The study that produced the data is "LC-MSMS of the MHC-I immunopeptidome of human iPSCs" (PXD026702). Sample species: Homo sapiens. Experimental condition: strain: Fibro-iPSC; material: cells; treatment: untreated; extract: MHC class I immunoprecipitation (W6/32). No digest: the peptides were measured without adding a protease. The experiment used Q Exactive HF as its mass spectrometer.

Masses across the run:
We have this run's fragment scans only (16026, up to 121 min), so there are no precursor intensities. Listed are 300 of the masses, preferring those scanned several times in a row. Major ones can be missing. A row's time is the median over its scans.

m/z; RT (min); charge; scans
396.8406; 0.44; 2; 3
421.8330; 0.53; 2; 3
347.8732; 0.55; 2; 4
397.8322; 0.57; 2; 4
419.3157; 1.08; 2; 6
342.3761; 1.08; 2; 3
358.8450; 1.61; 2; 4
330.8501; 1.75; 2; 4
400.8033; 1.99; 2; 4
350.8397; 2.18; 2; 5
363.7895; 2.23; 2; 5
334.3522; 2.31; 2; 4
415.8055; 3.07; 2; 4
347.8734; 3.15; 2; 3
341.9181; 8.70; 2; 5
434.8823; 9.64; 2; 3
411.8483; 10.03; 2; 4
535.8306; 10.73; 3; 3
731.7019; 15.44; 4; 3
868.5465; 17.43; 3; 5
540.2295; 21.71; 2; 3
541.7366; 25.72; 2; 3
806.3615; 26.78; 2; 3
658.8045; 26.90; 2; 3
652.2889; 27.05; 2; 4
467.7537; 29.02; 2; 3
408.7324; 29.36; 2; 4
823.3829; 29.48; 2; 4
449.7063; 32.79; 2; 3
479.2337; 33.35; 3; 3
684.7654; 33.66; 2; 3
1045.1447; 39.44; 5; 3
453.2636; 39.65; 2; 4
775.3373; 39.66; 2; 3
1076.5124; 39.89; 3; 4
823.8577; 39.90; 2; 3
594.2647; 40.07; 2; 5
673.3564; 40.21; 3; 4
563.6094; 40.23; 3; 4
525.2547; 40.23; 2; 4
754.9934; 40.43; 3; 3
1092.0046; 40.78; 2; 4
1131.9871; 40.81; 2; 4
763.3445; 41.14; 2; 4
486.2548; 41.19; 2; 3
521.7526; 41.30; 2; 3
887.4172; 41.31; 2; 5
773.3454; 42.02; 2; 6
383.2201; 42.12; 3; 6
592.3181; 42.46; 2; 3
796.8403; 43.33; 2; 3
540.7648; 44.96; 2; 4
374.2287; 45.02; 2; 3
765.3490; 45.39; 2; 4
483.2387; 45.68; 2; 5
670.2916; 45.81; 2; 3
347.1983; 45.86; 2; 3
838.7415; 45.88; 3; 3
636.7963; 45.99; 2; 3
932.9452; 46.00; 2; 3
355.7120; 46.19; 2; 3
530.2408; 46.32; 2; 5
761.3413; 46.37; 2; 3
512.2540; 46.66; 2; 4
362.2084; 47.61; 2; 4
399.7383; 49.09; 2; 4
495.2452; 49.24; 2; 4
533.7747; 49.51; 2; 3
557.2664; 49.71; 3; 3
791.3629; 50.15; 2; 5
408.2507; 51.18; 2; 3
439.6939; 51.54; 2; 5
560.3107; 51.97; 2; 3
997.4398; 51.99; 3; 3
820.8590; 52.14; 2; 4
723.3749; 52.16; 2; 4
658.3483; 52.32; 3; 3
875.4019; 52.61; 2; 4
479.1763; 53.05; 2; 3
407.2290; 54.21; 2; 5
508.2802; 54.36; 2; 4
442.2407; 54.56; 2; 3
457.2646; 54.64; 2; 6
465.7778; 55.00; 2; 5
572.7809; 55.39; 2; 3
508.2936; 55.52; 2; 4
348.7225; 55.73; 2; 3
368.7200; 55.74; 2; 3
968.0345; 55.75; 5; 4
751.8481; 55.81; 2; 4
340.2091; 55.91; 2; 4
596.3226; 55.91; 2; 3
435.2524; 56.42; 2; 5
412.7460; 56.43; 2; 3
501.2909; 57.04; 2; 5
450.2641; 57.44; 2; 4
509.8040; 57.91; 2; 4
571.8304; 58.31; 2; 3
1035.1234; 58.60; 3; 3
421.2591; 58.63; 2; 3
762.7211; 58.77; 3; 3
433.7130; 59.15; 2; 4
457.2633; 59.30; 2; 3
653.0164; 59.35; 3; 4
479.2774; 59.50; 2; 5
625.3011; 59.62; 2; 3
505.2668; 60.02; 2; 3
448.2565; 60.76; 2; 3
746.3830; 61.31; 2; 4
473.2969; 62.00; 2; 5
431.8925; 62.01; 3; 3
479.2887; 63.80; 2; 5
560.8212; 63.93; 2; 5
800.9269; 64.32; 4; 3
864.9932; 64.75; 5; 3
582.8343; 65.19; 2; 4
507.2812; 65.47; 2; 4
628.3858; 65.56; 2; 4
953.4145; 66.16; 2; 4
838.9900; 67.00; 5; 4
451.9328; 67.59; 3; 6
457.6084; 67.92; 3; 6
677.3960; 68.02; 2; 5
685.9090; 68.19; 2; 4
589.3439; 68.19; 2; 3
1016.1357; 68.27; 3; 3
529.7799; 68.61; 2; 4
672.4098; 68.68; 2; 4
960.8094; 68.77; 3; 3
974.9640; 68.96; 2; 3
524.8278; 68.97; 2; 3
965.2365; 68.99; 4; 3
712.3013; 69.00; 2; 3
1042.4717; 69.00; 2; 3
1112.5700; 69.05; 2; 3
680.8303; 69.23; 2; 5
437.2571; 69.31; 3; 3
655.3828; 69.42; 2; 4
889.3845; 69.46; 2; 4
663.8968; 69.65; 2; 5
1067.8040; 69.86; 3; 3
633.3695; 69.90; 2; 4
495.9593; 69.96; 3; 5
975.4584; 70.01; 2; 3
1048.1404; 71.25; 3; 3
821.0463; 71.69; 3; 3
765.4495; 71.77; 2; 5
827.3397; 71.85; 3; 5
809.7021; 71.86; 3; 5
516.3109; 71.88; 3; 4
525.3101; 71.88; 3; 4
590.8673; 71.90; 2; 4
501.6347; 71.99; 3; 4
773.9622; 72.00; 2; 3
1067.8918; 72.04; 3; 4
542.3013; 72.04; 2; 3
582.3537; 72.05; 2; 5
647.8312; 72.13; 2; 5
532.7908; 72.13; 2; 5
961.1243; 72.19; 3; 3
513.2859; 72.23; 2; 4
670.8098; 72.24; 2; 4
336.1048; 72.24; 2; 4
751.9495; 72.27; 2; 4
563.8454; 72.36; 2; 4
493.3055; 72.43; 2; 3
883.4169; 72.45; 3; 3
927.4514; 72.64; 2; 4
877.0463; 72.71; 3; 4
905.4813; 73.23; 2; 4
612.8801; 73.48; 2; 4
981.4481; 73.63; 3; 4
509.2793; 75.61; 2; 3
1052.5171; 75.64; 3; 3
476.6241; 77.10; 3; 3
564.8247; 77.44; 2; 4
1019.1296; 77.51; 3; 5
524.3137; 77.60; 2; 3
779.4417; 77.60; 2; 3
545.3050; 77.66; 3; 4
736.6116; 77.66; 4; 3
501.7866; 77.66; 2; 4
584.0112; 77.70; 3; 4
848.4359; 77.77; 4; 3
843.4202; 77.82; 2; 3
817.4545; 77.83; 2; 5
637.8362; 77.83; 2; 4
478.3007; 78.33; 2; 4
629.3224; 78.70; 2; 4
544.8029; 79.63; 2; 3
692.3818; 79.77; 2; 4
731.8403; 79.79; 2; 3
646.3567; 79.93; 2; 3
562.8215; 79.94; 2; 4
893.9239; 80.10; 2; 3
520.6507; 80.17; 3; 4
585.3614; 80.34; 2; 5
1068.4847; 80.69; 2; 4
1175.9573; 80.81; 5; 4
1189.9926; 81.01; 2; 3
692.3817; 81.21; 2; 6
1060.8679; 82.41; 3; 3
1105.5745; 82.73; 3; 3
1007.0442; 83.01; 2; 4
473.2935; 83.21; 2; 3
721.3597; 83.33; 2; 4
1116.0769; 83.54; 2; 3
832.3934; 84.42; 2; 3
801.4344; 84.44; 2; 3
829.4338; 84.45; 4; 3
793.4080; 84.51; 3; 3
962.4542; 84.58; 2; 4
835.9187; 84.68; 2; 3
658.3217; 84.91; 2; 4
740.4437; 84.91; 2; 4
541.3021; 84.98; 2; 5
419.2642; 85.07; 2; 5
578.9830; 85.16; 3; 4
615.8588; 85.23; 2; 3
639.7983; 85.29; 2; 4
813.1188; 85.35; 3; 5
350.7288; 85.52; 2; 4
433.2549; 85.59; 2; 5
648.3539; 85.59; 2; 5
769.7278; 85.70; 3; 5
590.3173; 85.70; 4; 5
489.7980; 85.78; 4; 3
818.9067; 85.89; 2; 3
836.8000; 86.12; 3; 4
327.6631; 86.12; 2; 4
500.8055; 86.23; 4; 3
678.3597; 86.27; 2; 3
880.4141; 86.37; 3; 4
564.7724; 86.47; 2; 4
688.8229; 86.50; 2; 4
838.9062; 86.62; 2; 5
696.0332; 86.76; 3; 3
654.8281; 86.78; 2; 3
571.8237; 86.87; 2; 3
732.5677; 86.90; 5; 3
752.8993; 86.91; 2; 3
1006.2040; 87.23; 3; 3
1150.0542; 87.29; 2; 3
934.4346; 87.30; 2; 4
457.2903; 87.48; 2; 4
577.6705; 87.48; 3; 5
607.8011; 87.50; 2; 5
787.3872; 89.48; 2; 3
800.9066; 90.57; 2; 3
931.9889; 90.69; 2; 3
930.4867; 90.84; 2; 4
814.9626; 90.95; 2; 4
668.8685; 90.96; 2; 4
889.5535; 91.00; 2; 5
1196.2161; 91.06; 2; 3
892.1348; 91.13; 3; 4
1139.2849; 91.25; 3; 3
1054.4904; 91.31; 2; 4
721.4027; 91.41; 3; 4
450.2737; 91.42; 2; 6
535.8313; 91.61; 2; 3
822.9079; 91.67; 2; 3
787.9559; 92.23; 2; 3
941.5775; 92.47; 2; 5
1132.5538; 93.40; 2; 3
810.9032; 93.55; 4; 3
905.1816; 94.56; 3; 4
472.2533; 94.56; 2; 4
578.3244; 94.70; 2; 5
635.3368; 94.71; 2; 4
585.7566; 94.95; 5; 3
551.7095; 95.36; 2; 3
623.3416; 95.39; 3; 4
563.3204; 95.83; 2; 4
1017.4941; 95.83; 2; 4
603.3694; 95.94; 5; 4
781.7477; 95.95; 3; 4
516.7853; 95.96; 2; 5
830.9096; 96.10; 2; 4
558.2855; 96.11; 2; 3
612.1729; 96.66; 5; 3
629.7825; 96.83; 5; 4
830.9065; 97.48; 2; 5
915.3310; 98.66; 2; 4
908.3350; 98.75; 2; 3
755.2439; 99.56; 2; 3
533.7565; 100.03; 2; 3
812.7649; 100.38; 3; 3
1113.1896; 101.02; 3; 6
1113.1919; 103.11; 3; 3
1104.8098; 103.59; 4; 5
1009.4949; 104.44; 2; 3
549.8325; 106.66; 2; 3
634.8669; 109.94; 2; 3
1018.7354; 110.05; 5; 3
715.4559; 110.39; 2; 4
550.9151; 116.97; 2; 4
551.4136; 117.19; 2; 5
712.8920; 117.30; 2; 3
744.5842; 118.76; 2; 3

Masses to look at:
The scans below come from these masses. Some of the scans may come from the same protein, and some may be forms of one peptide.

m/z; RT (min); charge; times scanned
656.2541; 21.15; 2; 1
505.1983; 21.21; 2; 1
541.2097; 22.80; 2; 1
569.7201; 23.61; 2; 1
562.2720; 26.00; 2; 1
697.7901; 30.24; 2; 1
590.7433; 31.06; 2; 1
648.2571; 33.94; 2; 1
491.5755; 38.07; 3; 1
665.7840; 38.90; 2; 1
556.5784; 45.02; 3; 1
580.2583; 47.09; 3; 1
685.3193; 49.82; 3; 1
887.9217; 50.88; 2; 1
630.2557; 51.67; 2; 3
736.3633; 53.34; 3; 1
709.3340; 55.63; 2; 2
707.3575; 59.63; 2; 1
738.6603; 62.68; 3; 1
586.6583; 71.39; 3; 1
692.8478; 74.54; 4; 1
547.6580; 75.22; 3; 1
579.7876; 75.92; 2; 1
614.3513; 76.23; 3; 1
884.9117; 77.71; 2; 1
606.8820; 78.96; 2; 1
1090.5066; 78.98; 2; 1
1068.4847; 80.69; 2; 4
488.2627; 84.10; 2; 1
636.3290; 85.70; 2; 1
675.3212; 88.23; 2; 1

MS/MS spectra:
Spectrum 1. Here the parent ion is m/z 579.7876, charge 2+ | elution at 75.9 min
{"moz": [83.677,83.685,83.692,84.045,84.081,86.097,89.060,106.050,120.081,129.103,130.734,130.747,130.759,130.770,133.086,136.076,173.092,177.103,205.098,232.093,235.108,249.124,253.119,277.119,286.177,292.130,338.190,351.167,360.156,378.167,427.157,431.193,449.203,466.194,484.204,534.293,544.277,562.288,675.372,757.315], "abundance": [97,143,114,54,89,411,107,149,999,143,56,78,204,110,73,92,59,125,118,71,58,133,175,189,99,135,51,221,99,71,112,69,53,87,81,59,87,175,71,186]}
Candidate: FETALLSSGFS - 0.99
Peak labels:
mz,ion
84.045,imm(E-H2O)
86.097,imm(L/I)
106.050,y1
120.081,imm(F)
173.092,internal TA
177.103,internal GF-CO
205.098,internal GF
232.093,internal SSG
235.108,y2-H2O
249.124,a2
253.119,y2
277.119,b2
286.177,internal TAL
292.130,y3-H2O
360.156,b3-H2O
378.167,b3
431.193,b4-H2O
449.203,b4
466.194,y5-H2O
484.204,y5
534.293,a5
544.277,b5-H2O
562.288,b5
675.372,b6

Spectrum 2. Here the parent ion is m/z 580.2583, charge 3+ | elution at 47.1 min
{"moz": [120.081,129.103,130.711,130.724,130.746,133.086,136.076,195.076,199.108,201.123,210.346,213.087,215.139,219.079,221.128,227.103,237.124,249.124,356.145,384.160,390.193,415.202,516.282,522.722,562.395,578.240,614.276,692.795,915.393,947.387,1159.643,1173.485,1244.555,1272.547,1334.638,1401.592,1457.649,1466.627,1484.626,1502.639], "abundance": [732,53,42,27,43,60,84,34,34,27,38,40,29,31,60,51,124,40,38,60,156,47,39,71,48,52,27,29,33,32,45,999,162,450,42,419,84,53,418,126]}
Candidate: PEEVHHGEEEVETFA - 0.98
Peak labels:
mz,ion
120.081,imm(F)
199.108,a2
221.128,internal TF-CO
227.103,b2
237.124,y2
249.124,internal TF
356.145,b3
522.722,b9++
578.240,b10-H2O++
915.393,b8
1173.485,b10
1244.555,a11
1272.547,b11
1401.592,b12
1484.626,b13-H2O
1502.639,b13

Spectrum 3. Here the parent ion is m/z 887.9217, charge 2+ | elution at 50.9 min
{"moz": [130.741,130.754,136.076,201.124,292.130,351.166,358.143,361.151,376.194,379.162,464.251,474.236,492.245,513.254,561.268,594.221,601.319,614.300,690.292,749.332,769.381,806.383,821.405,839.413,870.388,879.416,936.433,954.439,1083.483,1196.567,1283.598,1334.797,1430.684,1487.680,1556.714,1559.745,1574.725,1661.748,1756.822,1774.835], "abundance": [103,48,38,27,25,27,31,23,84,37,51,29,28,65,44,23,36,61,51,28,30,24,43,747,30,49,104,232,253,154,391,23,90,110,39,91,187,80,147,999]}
Candidate: LSSGFSLEDPQTHSNR - 0.99
Peak labels:
mz,ion
201.124,b2
292.130,internal SGF
376.194,y3
379.162,internal SSGF
464.251,a5
474.236,b5-H2O
492.245,b5
513.254,y4
561.268,b6-H2O
614.300,y5
821.405,b8
839.413,y7
879.416,parent-NH3++
936.433,b9
954.439,y8
1083.483,y9
1196.567,y10
1283.598,y11
1487.680,y13
1556.714,y14-H2O
1574.725,y14
1661.748,y15
1774.835,parent

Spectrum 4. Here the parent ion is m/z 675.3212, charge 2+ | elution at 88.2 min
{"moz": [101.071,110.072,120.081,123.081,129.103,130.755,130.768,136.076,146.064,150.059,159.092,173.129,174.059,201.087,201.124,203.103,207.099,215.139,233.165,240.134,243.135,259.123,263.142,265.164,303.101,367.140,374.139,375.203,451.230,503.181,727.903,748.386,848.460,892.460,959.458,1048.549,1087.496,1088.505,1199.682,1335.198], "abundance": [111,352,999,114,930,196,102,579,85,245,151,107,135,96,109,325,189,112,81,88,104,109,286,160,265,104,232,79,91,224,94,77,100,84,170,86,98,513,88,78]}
Candidate: [Acetyl]-MEAEVDKLELM - 0.99
Peak labels:
mz,ion
146.064,a1
150.059,y1
174.059,b1
263.142,y2
303.101,b2
374.139,b3
503.181,b4
748.386,y6
1087.496,b9

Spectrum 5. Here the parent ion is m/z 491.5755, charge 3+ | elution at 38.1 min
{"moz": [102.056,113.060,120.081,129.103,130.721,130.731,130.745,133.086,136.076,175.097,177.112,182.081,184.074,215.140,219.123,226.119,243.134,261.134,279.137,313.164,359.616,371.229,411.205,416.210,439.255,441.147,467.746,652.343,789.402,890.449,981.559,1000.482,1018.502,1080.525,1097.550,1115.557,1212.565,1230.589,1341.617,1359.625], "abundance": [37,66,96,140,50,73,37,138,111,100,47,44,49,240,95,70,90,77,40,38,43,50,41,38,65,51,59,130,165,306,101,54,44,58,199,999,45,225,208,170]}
Candidate: LEDPQTHSNRIY - 0.99
Peak labels:
mz,ion
102.056,imm(E)
136.076,imm(Y)
182.081,y1
215.140,a2
226.119,internal PQ
243.134,b2
652.343,y5
789.402,y6
890.449,y7
1018.502,y8
1097.550,y9-H2O
1115.557,y9
1230.589,y10
1341.617,y11-H2O
1359.625,y11

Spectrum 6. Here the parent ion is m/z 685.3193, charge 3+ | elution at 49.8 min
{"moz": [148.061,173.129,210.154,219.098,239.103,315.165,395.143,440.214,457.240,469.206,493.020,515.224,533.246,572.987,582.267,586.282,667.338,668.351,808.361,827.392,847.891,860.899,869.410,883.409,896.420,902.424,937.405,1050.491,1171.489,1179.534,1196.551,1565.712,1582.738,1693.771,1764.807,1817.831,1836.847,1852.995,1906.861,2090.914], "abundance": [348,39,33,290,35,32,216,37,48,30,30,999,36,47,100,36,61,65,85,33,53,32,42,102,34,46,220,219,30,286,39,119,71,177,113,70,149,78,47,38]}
Candidate: FYRDPEEIEKEEQAAAE - 0.99
Peak labels:
mz,ion
148.061,y1
219.098,y2
469.206,b7++
582.267,b4
808.361,b6
937.405,b7
1050.491,b8
1179.534,b9
1565.712,b12
1693.771,b13
1764.807,b14
1817.831,b15-H2O

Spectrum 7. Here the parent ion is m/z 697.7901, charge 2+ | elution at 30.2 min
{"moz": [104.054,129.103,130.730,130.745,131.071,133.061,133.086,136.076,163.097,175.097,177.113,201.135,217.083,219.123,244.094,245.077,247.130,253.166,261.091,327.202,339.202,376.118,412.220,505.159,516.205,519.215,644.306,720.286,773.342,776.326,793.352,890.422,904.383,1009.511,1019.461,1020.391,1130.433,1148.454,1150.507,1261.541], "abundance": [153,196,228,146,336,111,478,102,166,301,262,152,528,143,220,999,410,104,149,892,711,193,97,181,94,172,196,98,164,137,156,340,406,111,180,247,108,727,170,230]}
Candidate: DEMEKSGQDQLD - 0.99
Peak labels:
mz,ion
104.054,imm(M)
217.083,a2
244.094,internal QD
245.077,b2
247.130,y2
261.091,internal EM
376.118,b3
505.159,b4
720.286,b6
890.422,y8
1019.461,y9
1020.391,b9
1130.433,b10-H2O
1148.454,b10
1150.507,y10
1261.541,b11

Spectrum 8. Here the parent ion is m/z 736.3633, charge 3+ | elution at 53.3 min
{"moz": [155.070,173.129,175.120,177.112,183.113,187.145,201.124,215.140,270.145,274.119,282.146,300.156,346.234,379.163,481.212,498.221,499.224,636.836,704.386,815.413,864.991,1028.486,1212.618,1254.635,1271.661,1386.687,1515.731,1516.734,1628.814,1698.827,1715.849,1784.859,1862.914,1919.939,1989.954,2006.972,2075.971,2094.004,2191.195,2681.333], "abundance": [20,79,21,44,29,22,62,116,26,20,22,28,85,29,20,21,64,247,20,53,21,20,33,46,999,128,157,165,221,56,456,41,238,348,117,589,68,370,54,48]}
Compared with scan 3, this peptide measures about 432.24 Da heavier. The peaks in common include that scan's b2. Shifted by that mass: scan 3's y7 to 1271.661 (y10 here), y8 to 1386.687 (y11 here), y9 to 1515.731 (y12 here), y10 to 1628.814 (y13 here), y11 to 1715.849 (y14 here).
Candidate: LSSGFSLEDPQTHSNRIYR - 0.99
Peak labels:
mz,ion
173.129,a2
175.120,y1
183.113,b2-H2O
201.124,b2
270.145,b3-H2O
379.163,internal SSGF
704.386,y5-NH3
1254.635,y10-NH3
1271.661,y10
1386.687,y11
1515.731,y12
1516.734,y12 M+1
1628.814,y13
1698.827,y14-NH3
1715.849,y14
1862.914,y15
1919.939,y16
1989.954,y17-NH3
2006.972,y17
2094.004,y18

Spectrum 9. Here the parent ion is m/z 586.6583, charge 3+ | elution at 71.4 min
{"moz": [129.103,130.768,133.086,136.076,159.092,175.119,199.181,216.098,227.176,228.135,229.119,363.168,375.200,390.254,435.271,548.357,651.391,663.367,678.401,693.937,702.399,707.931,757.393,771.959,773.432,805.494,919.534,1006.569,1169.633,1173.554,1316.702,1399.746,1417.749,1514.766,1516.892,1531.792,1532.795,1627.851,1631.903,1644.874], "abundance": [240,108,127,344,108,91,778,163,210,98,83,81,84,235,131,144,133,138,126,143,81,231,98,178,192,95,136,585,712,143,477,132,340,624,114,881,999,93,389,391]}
Candidate: IINTFYSNKEIFLR - 0.99
Peak labels:
mz,ion
136.076,imm(Y)
175.119,y1
199.181,a2
216.098,internal NT
227.176,b2
228.135,internal IN
363.168,internal NTF
435.271,y3
548.357,y4
757.393,y12-H2O++
805.494,y6
919.534,y7
1006.569,y8
1169.633,y9
1316.702,y10
1399.746,y11-H2O
1417.749,y11
1514.766,y12-NH3
1531.792,y12
1532.795,y12 M+1
1627.851,y13-NH3
1644.874,y13

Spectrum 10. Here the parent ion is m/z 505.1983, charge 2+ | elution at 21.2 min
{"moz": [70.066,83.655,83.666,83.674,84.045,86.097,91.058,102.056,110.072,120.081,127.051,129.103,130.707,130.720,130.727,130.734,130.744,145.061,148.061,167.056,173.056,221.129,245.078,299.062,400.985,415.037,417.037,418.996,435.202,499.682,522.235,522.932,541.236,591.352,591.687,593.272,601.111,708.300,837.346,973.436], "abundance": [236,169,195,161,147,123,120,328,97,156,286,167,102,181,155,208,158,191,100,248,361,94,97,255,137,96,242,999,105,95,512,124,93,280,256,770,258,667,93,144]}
Candidate: GDEDASRME - 0.99
Peak labels:
mz,ion
84.045,imm(E-H2O)
102.056,imm(E)
145.061,a2
148.061,y1
173.056,b2
435.202,y3
522.235,y4
593.272,y5
708.300,y6
837.346,y7

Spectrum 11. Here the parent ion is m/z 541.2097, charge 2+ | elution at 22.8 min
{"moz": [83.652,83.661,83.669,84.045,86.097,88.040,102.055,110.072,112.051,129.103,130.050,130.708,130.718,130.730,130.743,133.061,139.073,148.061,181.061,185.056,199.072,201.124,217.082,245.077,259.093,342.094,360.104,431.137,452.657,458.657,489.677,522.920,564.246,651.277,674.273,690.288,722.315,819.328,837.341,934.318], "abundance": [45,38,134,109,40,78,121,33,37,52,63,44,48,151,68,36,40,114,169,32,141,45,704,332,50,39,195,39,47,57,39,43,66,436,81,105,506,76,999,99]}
Candidate: DEDASRMEE - 0.99
Peak labels:
mz,ion
84.045,imm(E-H2O)
88.040,a1
102.055,imm(E)
130.050,y1-H2O
148.061,y1
217.082,a2
245.077,b2
259.093,y2-H2O
342.094,b3-H2O
360.104,b3
431.137,b4
564.246,y4
651.277,y5
674.273,b6
722.315,y6
819.328,y7-H2O
837.341,y7

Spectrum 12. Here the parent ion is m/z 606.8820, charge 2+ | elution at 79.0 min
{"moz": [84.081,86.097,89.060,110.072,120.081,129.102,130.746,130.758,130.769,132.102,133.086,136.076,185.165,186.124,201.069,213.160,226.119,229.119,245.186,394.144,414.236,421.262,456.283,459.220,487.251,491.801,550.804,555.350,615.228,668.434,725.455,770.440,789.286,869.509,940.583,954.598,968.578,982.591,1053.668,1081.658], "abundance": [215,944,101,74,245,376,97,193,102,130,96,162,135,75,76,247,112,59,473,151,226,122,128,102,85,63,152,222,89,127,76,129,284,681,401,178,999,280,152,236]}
Candidate: DKAVKDLVVLL - 0.98
Peak labels:
mz,ion
84.081,imm(K-NH3)
86.097,imm(L/I)
132.102,y1
185.165,internal LV-CO
213.160,internal LV
226.119,b2-H2O
229.119,internal DL
245.186,y2
414.236,b4
456.283,internal VKDL
770.440,b7
869.509,b8
940.583,a9
968.578,b9
1053.668,a10
1081.658,b10

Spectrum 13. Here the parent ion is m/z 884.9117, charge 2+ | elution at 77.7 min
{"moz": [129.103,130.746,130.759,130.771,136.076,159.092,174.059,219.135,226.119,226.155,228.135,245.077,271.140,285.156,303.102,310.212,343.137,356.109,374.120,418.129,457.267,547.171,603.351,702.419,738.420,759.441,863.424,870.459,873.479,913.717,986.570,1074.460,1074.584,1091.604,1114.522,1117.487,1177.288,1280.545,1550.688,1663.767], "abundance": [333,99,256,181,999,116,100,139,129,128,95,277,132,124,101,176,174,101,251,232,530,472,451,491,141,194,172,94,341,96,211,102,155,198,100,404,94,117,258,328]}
Candidate: [Acetyl]-MEDEMPKTLYVGNLS - 0.99
Peak labels:
mz,ion
136.076,imm(Y)
174.059,b1
219.135,y2
271.140,internal VGN
285.156,internal GNL
303.102,b2
356.109,internal EDE-H2O
374.120,internal EDE
418.129,b3
547.171,b4
603.351,internal PKTLY
702.419,internal PKTLYV
1074.584,y10-NH3
1091.604,y10
1117.487,b9
1280.545,b10
1550.688,b13
1663.767,b14

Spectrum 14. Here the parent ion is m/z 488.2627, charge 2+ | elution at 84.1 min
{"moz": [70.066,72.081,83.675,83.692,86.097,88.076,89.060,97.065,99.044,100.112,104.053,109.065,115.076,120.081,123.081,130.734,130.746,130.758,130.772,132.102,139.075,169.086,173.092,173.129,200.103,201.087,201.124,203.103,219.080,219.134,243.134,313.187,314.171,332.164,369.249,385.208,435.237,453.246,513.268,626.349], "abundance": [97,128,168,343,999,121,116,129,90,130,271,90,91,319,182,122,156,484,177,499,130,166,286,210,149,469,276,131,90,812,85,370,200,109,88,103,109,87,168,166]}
Candidate: AEIAQLMSL - 0.98
Peak labels:
mz,ion
86.097,imm(L/I)
104.053,imm(M)
132.102,y1
173.092,a2
200.103,internal AQ
201.087,b2
201.124,y2-H2O
219.080,internal MS
219.134,y2
243.134,internal EI
313.187,internal IAQ
314.171,b3
332.164,y3-H2O
385.208,b4
513.268,b5
626.349,b6

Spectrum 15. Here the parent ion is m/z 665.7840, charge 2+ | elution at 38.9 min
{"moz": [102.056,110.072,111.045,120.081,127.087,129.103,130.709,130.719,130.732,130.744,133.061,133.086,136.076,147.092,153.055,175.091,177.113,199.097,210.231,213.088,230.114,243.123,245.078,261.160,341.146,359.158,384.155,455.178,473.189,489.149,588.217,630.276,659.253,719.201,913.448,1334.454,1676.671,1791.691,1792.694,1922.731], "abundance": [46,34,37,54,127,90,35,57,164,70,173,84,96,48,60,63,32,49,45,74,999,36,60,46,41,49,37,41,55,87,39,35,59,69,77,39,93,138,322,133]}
Candidate: IDEDEVAAEEPN - 0.90
Peak labels:
mz,ion
102.056,imm(E)
133.061,y1
213.088,y2-NH3
230.114,y2
341.146,y3-H2O
359.158,y3
455.178,b4-H2O
473.189,b4
489.149,internal DEDE
630.276,y6

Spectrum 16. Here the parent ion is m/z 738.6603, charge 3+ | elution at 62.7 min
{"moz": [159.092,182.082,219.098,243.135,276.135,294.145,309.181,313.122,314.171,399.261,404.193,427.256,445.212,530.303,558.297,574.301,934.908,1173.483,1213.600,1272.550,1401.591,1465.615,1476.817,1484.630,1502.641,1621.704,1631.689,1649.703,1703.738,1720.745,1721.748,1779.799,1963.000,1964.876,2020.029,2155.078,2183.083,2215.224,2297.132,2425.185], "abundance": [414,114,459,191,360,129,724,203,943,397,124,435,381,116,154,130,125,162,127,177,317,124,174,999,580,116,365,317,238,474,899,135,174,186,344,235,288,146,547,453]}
Relative to scan 2, this peptide measures about 475.21 Da heavier. Shared peaks include scan 2's b10, b11, b12 and b13.
Candidate: PEEVHHGEEEVETFAFQAE - 0.85
Peak labels:
mz,ion
219.098,y2
1173.483,b10
1272.550,b11
1401.591,b12
1484.630,b13-H2O
1502.641,b13
1621.704,a14
1631.689,b14-H2O
1649.703,b14
1720.745,b15
1721.748,b15 M+1

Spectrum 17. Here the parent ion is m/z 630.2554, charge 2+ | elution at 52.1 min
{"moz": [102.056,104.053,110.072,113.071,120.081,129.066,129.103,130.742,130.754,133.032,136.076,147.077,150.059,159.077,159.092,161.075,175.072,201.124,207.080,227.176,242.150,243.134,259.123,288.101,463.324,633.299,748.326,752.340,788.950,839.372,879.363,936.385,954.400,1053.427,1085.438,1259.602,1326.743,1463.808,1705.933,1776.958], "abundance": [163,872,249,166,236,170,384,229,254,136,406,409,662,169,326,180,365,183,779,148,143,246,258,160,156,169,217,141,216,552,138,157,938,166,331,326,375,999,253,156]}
Candidate: SSMDSKSSGWGM - 0.99
Peak labels:
mz,ion
104.053,imm(M)
147.077,a2
150.059,y1
159.092,imm(W)
175.072,b2
207.080,y2
288.101,b3-H2O
752.340,y7
839.372,y8
936.385,y9-H2O
954.400,y9
1053.427,b10
1085.438,y10

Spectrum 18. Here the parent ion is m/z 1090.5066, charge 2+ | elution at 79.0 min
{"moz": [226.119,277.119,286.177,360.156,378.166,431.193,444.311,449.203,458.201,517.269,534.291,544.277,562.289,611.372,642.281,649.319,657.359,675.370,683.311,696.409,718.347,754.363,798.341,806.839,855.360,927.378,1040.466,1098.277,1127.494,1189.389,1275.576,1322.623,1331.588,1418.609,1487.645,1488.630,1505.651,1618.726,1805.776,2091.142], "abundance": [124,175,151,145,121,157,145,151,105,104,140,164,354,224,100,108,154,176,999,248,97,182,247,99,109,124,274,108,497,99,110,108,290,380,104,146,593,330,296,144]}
Compared with scan 1, the neutral mass is about 1021.44 Da heavier. Recurring here: that scan's b2, b3, b4, b5 and b6. Shifted by that mass: scan 1's y1 to 1127.494 (y10 here), y5 to 1505.651 (y14 here).
Candidate: FETALLSSGFSLEDPQTHSN - 0.99
Peak labels:
mz,ion
226.119,internal PQ
277.119,b2
286.177,internal TAL
360.156,b3-H2O
378.166,b3
431.193,b4-H2O
449.203,b4
458.201,y4
534.291,a5
544.277,b5-H2O
562.289,b5
657.359,b6-H2O
675.370,b6
683.311,y6
798.341,y7
927.378,y8
1040.466,y9
1127.494,y10
1331.588,y12
1418.609,y13
1487.645,y14-H2O
1488.630,y14-NH3
1505.651,y14
1618.726,y15

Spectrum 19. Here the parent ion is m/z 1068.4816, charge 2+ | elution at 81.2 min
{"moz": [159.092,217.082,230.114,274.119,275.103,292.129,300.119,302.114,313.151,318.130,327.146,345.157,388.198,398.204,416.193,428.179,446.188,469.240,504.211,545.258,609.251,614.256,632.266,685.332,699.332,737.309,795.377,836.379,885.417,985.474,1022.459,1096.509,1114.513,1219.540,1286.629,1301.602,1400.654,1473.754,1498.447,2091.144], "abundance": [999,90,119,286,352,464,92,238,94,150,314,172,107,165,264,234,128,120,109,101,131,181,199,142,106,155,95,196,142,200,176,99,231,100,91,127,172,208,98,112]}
Candidate: WSAAPTAQATEWVGATTDWS - 0.90
Peak labels:
mz,ion
159.092,imm(W)
217.082,internal TD
230.114,internal SAA
274.119,b2
292.129,y2
300.119,internal TTD-H2O
302.114,internal DW
318.130,internal TTD
327.146,b3-H2O
345.157,b3
388.198,a4
398.204,internal PTAQ
416.193,b4
469.240,internal PTAQA
504.211,internal TTDW
609.251,y5
685.332,b7
737.309,y7
795.377,b8-H2O
836.379,y8
985.474,b10
1022.459,y9
1096.509,b11-H2O
1114.513,b11

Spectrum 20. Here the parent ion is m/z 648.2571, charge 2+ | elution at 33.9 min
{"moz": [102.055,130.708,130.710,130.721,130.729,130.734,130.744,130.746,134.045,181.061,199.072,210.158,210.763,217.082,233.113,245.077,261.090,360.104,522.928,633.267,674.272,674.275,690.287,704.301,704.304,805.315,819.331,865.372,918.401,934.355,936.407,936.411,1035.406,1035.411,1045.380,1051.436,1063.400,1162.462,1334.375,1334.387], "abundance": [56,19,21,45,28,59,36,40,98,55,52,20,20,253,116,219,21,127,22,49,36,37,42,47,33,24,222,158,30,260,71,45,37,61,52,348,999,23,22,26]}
Relative to scan 11, the neutral mass is about 214.09 Da heavier. Recurring here: that scan's b2, b3 and b6. Moved by the same mass: that scan's y5 to 865.372 (y7 here), y6 to 936.411 (y8 here), y7 to 1051.436 (y9 here).
Candidate: DEDASRMEEVD - 0.99
Peak labels:
mz,ion
102.055,imm(E)
134.045,y1
217.082,a2
233.113,y2
245.077,b2
261.090,internal ME
360.104,b3
674.275,b6
805.315,b7
865.372,y7
918.401,y8-H2O
934.355,b8
936.411,y8
1035.406,a9
1045.380,b9-H2O
1051.436,y9
1063.400,b9
1162.462,b10

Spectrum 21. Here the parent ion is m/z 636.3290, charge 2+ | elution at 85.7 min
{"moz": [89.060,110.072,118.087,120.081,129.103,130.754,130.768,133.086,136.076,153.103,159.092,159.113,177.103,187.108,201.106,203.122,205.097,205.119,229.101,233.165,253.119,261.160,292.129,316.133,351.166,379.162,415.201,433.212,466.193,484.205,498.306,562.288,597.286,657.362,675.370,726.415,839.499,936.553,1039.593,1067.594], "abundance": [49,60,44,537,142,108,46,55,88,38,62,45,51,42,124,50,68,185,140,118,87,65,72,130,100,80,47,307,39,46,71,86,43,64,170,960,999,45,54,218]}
Compared with scan 1, this peptide measures about 113.08 Da heavier. Shared peaks include that scan's y2 and y5. Moved by the same mass: scan 1's b4 to 562.288 (b5 here), b5 to 675.370 (b6 here).
Candidate: LFETALLSSGFS - 0.90
Peak labels:
mz,ion
120.081,imm(F)
233.165,a2
253.119,y2
261.160,b2
292.129,y3-H2O
379.162,y4-H2O
466.193,y5-H2O
484.205,y5
562.288,b5
597.286,y6
657.362,b6-H2O
675.370,b6

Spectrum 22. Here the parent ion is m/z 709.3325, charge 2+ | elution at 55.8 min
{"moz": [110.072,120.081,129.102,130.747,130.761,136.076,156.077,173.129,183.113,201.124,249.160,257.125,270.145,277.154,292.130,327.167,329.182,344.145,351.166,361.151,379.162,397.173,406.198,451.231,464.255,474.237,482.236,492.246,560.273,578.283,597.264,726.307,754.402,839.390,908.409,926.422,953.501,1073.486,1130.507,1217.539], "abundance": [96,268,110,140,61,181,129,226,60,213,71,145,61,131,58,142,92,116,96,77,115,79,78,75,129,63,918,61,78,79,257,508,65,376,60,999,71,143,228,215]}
Relative to scan 3, this peptide measures about 357.18 Da lighter. The peaks in common include scan 3's b2 and b5. Moved by the same mass: scan 3's y4 to 156.077 (y1 here), y5 to 257.125 (y2 here), y7 to 482.236 (y4 here), y8 to 597.264 (y5 here), y9 to 726.307 (y6 here).
Candidate: LSSGFSLEDPQTH - 0.99
Peak labels:
mz,ion
110.072,imm(H)
120.081,imm(F)
156.077,y1
173.129,a2
183.113,b2-H2O
201.124,b2
257.125,y2
270.145,b3-H2O
292.130,internal SGF
327.167,b4-H2O
379.162,internal SSGF
474.237,b5-H2O
482.236,y4
492.246,b5
597.264,y5
726.307,y6
839.390,y7
908.409,y8-H2O
926.422,y8
1073.486,y9
1130.507,y10
1217.539,y11

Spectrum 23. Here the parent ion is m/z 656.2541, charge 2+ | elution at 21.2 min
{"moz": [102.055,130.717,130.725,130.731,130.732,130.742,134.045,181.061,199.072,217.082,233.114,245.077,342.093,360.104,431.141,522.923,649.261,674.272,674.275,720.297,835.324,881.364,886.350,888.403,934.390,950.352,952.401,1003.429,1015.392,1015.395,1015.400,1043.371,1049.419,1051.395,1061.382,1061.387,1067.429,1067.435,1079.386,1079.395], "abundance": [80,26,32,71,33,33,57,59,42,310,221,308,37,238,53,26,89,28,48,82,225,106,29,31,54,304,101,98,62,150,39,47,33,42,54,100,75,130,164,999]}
Relative to scan 20, the neutral mass is about 15.99 Da heavier. Recurring here: scan 20's b2, b3, b6, y1 and y2. Shifted by that mass: scan 20's b8 to 950.352, b9 to 1079.395, y7 to 881.364, y8 to 952.401, y9 to 1067.429.
Candidate: DEDASRM[Oxidation]EEVD - 0.99
Peak labels:
mz,ion
102.055,imm(E)
134.045,y1
217.082,a2
233.114,y2
245.077,b2
342.093,b3-H2O
360.104,b3
431.141,b4
674.275,b6
881.364,y7
886.350,b8-CH4SO
888.403,y8-CH4SO
934.390,y8-H2O
950.352,b8
952.401,y8
1003.429,y9-CH4SO
1015.395,b9-CH4SO
1049.419,y9-H2O
1051.395,a9
1061.382,b9-H2O
1067.429,y9
1079.395,b9

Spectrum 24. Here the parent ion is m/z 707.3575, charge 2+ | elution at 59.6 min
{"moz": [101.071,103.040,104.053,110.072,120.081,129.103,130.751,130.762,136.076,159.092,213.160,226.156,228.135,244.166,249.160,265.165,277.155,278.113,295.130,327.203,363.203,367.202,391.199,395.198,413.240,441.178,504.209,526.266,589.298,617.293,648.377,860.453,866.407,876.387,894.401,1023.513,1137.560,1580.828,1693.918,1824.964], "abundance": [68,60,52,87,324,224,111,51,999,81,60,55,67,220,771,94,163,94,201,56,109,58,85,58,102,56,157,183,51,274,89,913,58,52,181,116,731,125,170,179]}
Candidate: YLGGYPDYGAIPK - 0.90
Peak labels:
mz,ion
129.103,y1-H2O
136.076,imm(Y)
226.156,y2-H2O
228.135,internal LGG
244.166,y2
249.160,a2
277.155,b2
278.113,internal GGY
363.203,a4
391.199,b4
504.209,internal PDYGA
617.293,internal PDYGAI
648.377,y6
860.453,y8
1023.513,y9
1137.560,y11

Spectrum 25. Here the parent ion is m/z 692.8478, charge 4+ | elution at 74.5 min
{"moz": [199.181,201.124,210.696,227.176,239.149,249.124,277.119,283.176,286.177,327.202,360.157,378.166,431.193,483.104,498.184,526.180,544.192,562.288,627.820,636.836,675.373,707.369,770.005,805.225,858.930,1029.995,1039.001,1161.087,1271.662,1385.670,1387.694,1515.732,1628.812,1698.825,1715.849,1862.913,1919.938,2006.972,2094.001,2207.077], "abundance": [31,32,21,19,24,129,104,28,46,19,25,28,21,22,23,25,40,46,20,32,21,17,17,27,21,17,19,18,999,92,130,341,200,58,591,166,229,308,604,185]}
Against scan 8, the neutral mass is about 561.29 Da heavier. Shared peaks include scan 8's y10, y12, y13, y14, y15, y16, y17 and y18.
Candidate: FETALLSSGFSLEDPQTHSNRIYR - 0.90
Peak labels:
mz,ion
199.181,internal LL-CO
201.124,internal LS
227.176,internal LL
249.124,a2
277.119,b2
286.177,internal TAL
360.157,b3-H2O
378.166,b3
431.193,b4-H2O
562.288,b5
627.820,y10-NH3++
675.373,b6
1271.662,y10
1515.732,y12
1628.812,y13
1698.825,y14-NH3
1715.849,y14
1862.913,y15
1919.938,y16
2006.972,y17
2094.001,y18
2207.077,y19

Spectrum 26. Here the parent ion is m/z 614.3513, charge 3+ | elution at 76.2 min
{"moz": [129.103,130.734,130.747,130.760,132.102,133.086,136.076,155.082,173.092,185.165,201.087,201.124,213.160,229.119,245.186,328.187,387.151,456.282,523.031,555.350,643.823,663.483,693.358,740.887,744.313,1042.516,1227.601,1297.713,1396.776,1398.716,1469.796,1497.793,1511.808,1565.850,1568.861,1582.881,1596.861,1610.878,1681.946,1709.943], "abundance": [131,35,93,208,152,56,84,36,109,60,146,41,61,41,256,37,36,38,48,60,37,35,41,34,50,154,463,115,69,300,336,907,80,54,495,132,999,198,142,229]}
Compared with scan 12, this peptide measures about 628.28 Da heavier. The peaks in common include that scan's y1 and y2. Moved by the same mass: that scan's b4 to 1042.516 (b10 here), b7 to 1398.716 (b13 here), b8 to 1497.793 (b14 here), b9 to 1596.861 (b15 here), b10 to 1709.943 (b16 here).
Candidate: AEADKNDKAVKDLVVLL - 0.99
Peak labels:
mz,ion
132.102,y1
173.092,a2
185.165,internal LV-CO
201.087,b2
201.124,internal DL-CO
213.160,internal LV
229.119,internal DL
245.186,y2
328.187,internal DLV
387.151,b4
456.282,internal VKDL
740.887,b14-NH3++
744.313,b7
1042.516,b10
1398.716,b13
1469.796,a14
1497.793,b14
1568.861,a15
1596.861,b15
1681.946,a16
1709.943,b16

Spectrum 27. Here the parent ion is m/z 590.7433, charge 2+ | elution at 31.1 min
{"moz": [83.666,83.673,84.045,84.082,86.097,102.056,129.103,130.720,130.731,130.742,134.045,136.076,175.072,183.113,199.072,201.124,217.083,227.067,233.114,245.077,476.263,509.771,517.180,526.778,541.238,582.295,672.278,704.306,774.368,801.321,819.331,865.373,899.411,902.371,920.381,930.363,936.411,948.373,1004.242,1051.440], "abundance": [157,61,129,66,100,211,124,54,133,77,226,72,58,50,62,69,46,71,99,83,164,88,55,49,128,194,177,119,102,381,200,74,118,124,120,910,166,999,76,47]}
Against scan 20, this peptide measures about 115.03 Da lighter. The peaks in common include that scan's y1, y2, y7, y8 and y9. Moved by the same mass: scan 20's b3 to 245.077 (b2 here), b8 to 819.331 (b7 here), b9 to 948.373 (b8 here).
Candidate: EDASRMEEVD - 0.99
Peak labels:
mz,ion
84.045,imm(E-H2O)
102.056,a1
134.045,y1
217.083,a2
227.067,b2-H2O
233.114,y2
245.077,b2
541.238,b5-H2O
672.278,b6-H2O
801.321,b7-H2O
819.331,b7
865.373,y7
920.381,a8
930.363,b8-H2O
936.411,y8
948.373,b8
1051.440,y9

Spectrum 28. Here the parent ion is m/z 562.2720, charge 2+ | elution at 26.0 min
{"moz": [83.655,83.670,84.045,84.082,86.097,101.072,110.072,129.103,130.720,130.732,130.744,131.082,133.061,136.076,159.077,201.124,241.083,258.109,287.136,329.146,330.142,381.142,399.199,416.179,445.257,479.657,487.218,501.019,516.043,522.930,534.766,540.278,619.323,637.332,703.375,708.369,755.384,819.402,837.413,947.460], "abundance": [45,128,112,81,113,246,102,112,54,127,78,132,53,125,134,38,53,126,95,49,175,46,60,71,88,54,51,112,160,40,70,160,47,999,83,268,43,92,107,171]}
Candidate: SAQEAPPIHSS - 0.98
Peak labels:
mz,ion
84.045,imm(E-H2O)
86.097,imm(L/I)
101.072,imm(Q)
110.072,imm(H)
131.082,a2
159.077,b2
258.109,internal QE
287.136,b3
329.146,internal AQE
330.142,y3
416.179,b4
445.257,internal PPIH
487.218,b5
540.278,y5
619.323,y6-H2O
637.332,y6
708.369,y7
819.402,y8-H2O
837.413,y8
947.460,y9-H2O

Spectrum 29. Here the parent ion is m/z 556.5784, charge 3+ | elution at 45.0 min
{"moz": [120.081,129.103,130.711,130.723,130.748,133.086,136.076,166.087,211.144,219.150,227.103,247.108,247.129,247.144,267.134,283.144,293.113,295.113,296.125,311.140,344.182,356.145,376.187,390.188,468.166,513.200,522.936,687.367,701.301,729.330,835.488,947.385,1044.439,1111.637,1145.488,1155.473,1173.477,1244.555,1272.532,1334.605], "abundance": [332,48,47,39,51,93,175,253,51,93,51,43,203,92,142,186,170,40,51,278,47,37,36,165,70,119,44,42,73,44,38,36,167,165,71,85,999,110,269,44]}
Against scan 2, the neutral mass is about 71.04 Da lighter. Shared peaks include scan 2's b2, b3 and b10. Shifted by that mass: scan 2's y2 to 166.087 (y1 here).
Candidate: PEEVHHGEEEVETF - 0.99
Peak labels:
mz,ion
120.081,imm(F)
166.087,y1
227.103,b2
267.134,y2
356.145,b3
701.301,b12++
729.330,b6
1044.439,b9
1145.488,a10
1155.473,b10-H2O
1173.477,b10

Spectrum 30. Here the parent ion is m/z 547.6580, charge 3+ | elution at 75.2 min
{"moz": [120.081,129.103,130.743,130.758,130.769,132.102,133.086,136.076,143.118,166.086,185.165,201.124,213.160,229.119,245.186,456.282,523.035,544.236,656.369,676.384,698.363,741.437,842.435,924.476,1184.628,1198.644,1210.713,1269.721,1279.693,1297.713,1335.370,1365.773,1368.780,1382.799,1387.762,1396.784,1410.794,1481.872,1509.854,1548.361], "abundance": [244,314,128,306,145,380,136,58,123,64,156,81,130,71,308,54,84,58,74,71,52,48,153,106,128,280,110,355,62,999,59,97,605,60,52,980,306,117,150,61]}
Against scan 26, the neutral mass is about 200.08 Da lighter. Shared peaks include scan 26's y1 and y2. Shifted by that mass: scan 26's b7 to 544.236 (b5 here), b10 to 842.435 (b8 here), b13 to 1198.644 (b11 here), b14 to 1297.713 (b12 here), b15 to 1396.784 (b13 here).
Candidate: ADKNDKAVKDLVVLL - 0.90
Peak labels:
mz,ion
132.102,y1
185.165,internal LV-CO
201.124,internal DL-CO
213.160,internal LV
229.119,internal DL
245.186,y2
456.282,internal VKDL
544.236,b5
842.435,b8
1198.644,b11
1269.721,a12
1279.693,b12-H2O
1297.713,b12
1368.780,a13
1396.784,b13
1481.872,a14
1509.854,b14

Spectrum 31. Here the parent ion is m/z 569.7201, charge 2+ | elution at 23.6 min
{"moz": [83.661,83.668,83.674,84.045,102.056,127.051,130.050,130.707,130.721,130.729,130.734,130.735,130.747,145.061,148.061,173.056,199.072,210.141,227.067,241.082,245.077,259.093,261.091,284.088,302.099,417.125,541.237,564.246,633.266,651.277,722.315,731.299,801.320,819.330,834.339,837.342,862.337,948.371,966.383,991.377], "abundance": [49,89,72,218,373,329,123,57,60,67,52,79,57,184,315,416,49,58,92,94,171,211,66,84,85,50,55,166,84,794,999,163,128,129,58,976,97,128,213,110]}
Compared with scan 11, this peptide measures about 57.02 Da heavier. The peaks in common include scan 11's y1, y4, y5, y6 and y7. Moved by the same mass: scan 11's b2 to 302.099 (b3 here), b3 to 417.125 (b4 here), b6 to 731.299 (b7 here).
Candidate: GDEDASRMEE - 0.99
Peak labels:
mz,ion
84.045,imm(E-H2O)
102.056,imm(E)
130.050,y1-H2O
145.061,a2
148.061,y1
173.056,b2
227.067,internal DE-H2O
245.077,internal DE
259.093,y2-H2O
261.091,internal ME
284.088,b3-H2O
302.099,b3
417.125,b4
564.246,y4
633.266,y5-H2O
651.277,y5
722.315,y6
731.299,b7
819.330,y7-H2O
834.339,a8
837.342,y7
862.337,b8
948.371,y8-H2O
966.383,y8
991.377,b9

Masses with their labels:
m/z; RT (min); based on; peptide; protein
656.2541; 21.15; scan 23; DEDASRM[Oxidation]EEVD; HSP90AB1 (or a close relative)
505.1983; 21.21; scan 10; GDEDASRME; HSP90AB1 (or a close relative)
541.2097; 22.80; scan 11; DEDASRMEE; HSP90AB1 (or a close relative)
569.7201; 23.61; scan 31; GDEDASRMEE; HSP90AB1 (or a close relative)
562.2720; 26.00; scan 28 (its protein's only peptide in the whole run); SAQEAPPIHSS; G6PC3 (rests on one peptide)
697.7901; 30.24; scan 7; DEMEKSGQDQLD; CEP131
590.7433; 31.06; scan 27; EDASRMEEVD; HSP90AB1 (or a close relative)
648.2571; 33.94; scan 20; DEDASRMEEVD; HSP90AB1 (or a close relative)
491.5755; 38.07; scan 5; LEDPQTHSNRIY; HSP90AB1
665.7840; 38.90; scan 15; IDEDEVAAEEPN; HSP90AB1
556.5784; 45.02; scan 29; PEEVHHGEEEVETF; HSP90AB1 (or a close relative)
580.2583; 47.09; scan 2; PEEVHHGEEEVETFA; HSP90AB1 (or a close relative)
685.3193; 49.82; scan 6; FYRDPEEIEKEEQAAAE; RPSA2 (or a close relative)
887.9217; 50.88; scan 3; LSSGFSLEDPQTHSNR; HSP90AB1
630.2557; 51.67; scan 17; SSMDSKSSGWGM; TARDBP
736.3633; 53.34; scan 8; LSSGFSLEDPQTHSNRIYR; HSP90AB1
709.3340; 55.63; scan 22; LSSGFSLEDPQTH; HSP90AB1 (or a close relative)
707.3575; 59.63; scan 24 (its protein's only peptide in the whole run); YLGGYPDYGAIPK; HSPG2 (rests on one peptide)
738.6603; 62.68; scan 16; PEEVHHGEEEVETFAFQAE; HSP90AB1 (or a close relative)
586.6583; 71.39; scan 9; IINTFYSNKEIFLR; HSP90AB1 (or a close relative)
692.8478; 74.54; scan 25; FETALLSSGFSLEDPQTHSNRIYR; HSP90AB1
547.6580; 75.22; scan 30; ADKNDKAVKDLVVLL; HSP90AB1 (or a close relative)
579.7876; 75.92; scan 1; FETALLSSGFS; HSP90AB1 (or a close relative)
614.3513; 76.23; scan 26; AEADKNDKAVKDLVVLL; HSP90AB1 (or a close relative)
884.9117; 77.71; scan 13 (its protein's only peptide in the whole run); [Acetyl]-MEDEMPKTLYVGNLS; TIA1 (rests on one peptide)
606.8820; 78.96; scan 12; DKAVKDLVVLL; HSP90AB1 (or a close relative)
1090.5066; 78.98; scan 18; FETALLSSGFSLEDPQTHSN; HSP90AB1 (or a close relative)
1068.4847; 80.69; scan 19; WSAAPTAQATEWVGATTDWS; RPSA2 (or a close relative)
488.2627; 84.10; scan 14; AEIAQLMSL; HSP90AB1 (or a close relative)
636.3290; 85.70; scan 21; LFETALLSSGFS; HSP90AB1 (or a close relative)
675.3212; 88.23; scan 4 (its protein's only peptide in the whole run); [Acetyl]-MEAEVDKLELM; SKA2 (rests on one peptide)

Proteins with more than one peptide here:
- Scans 1, 2, 3, 5, 8, 9, 10, 11, 12, 14, 15, 16, 18, 20, 21, 22, 23, 25, 26, 27, 29, 30 and 31: 22 peptides of Heat shock protein HSP 90-beta (HSP90AB1, P08238). These scans cover residues 2-41, 642-682, 690-701 and 713-724 of its 724 residues. 17 of the peptides could also come from a close relative.
- Scans 6 and 19: 2 peptides of Small ribosomal subunit protein uS2B (RPSA2, A0A8I5KQE6). These scans cover residues 203-219 and 276-295 of its 295 residues. Each could also come from a close relative.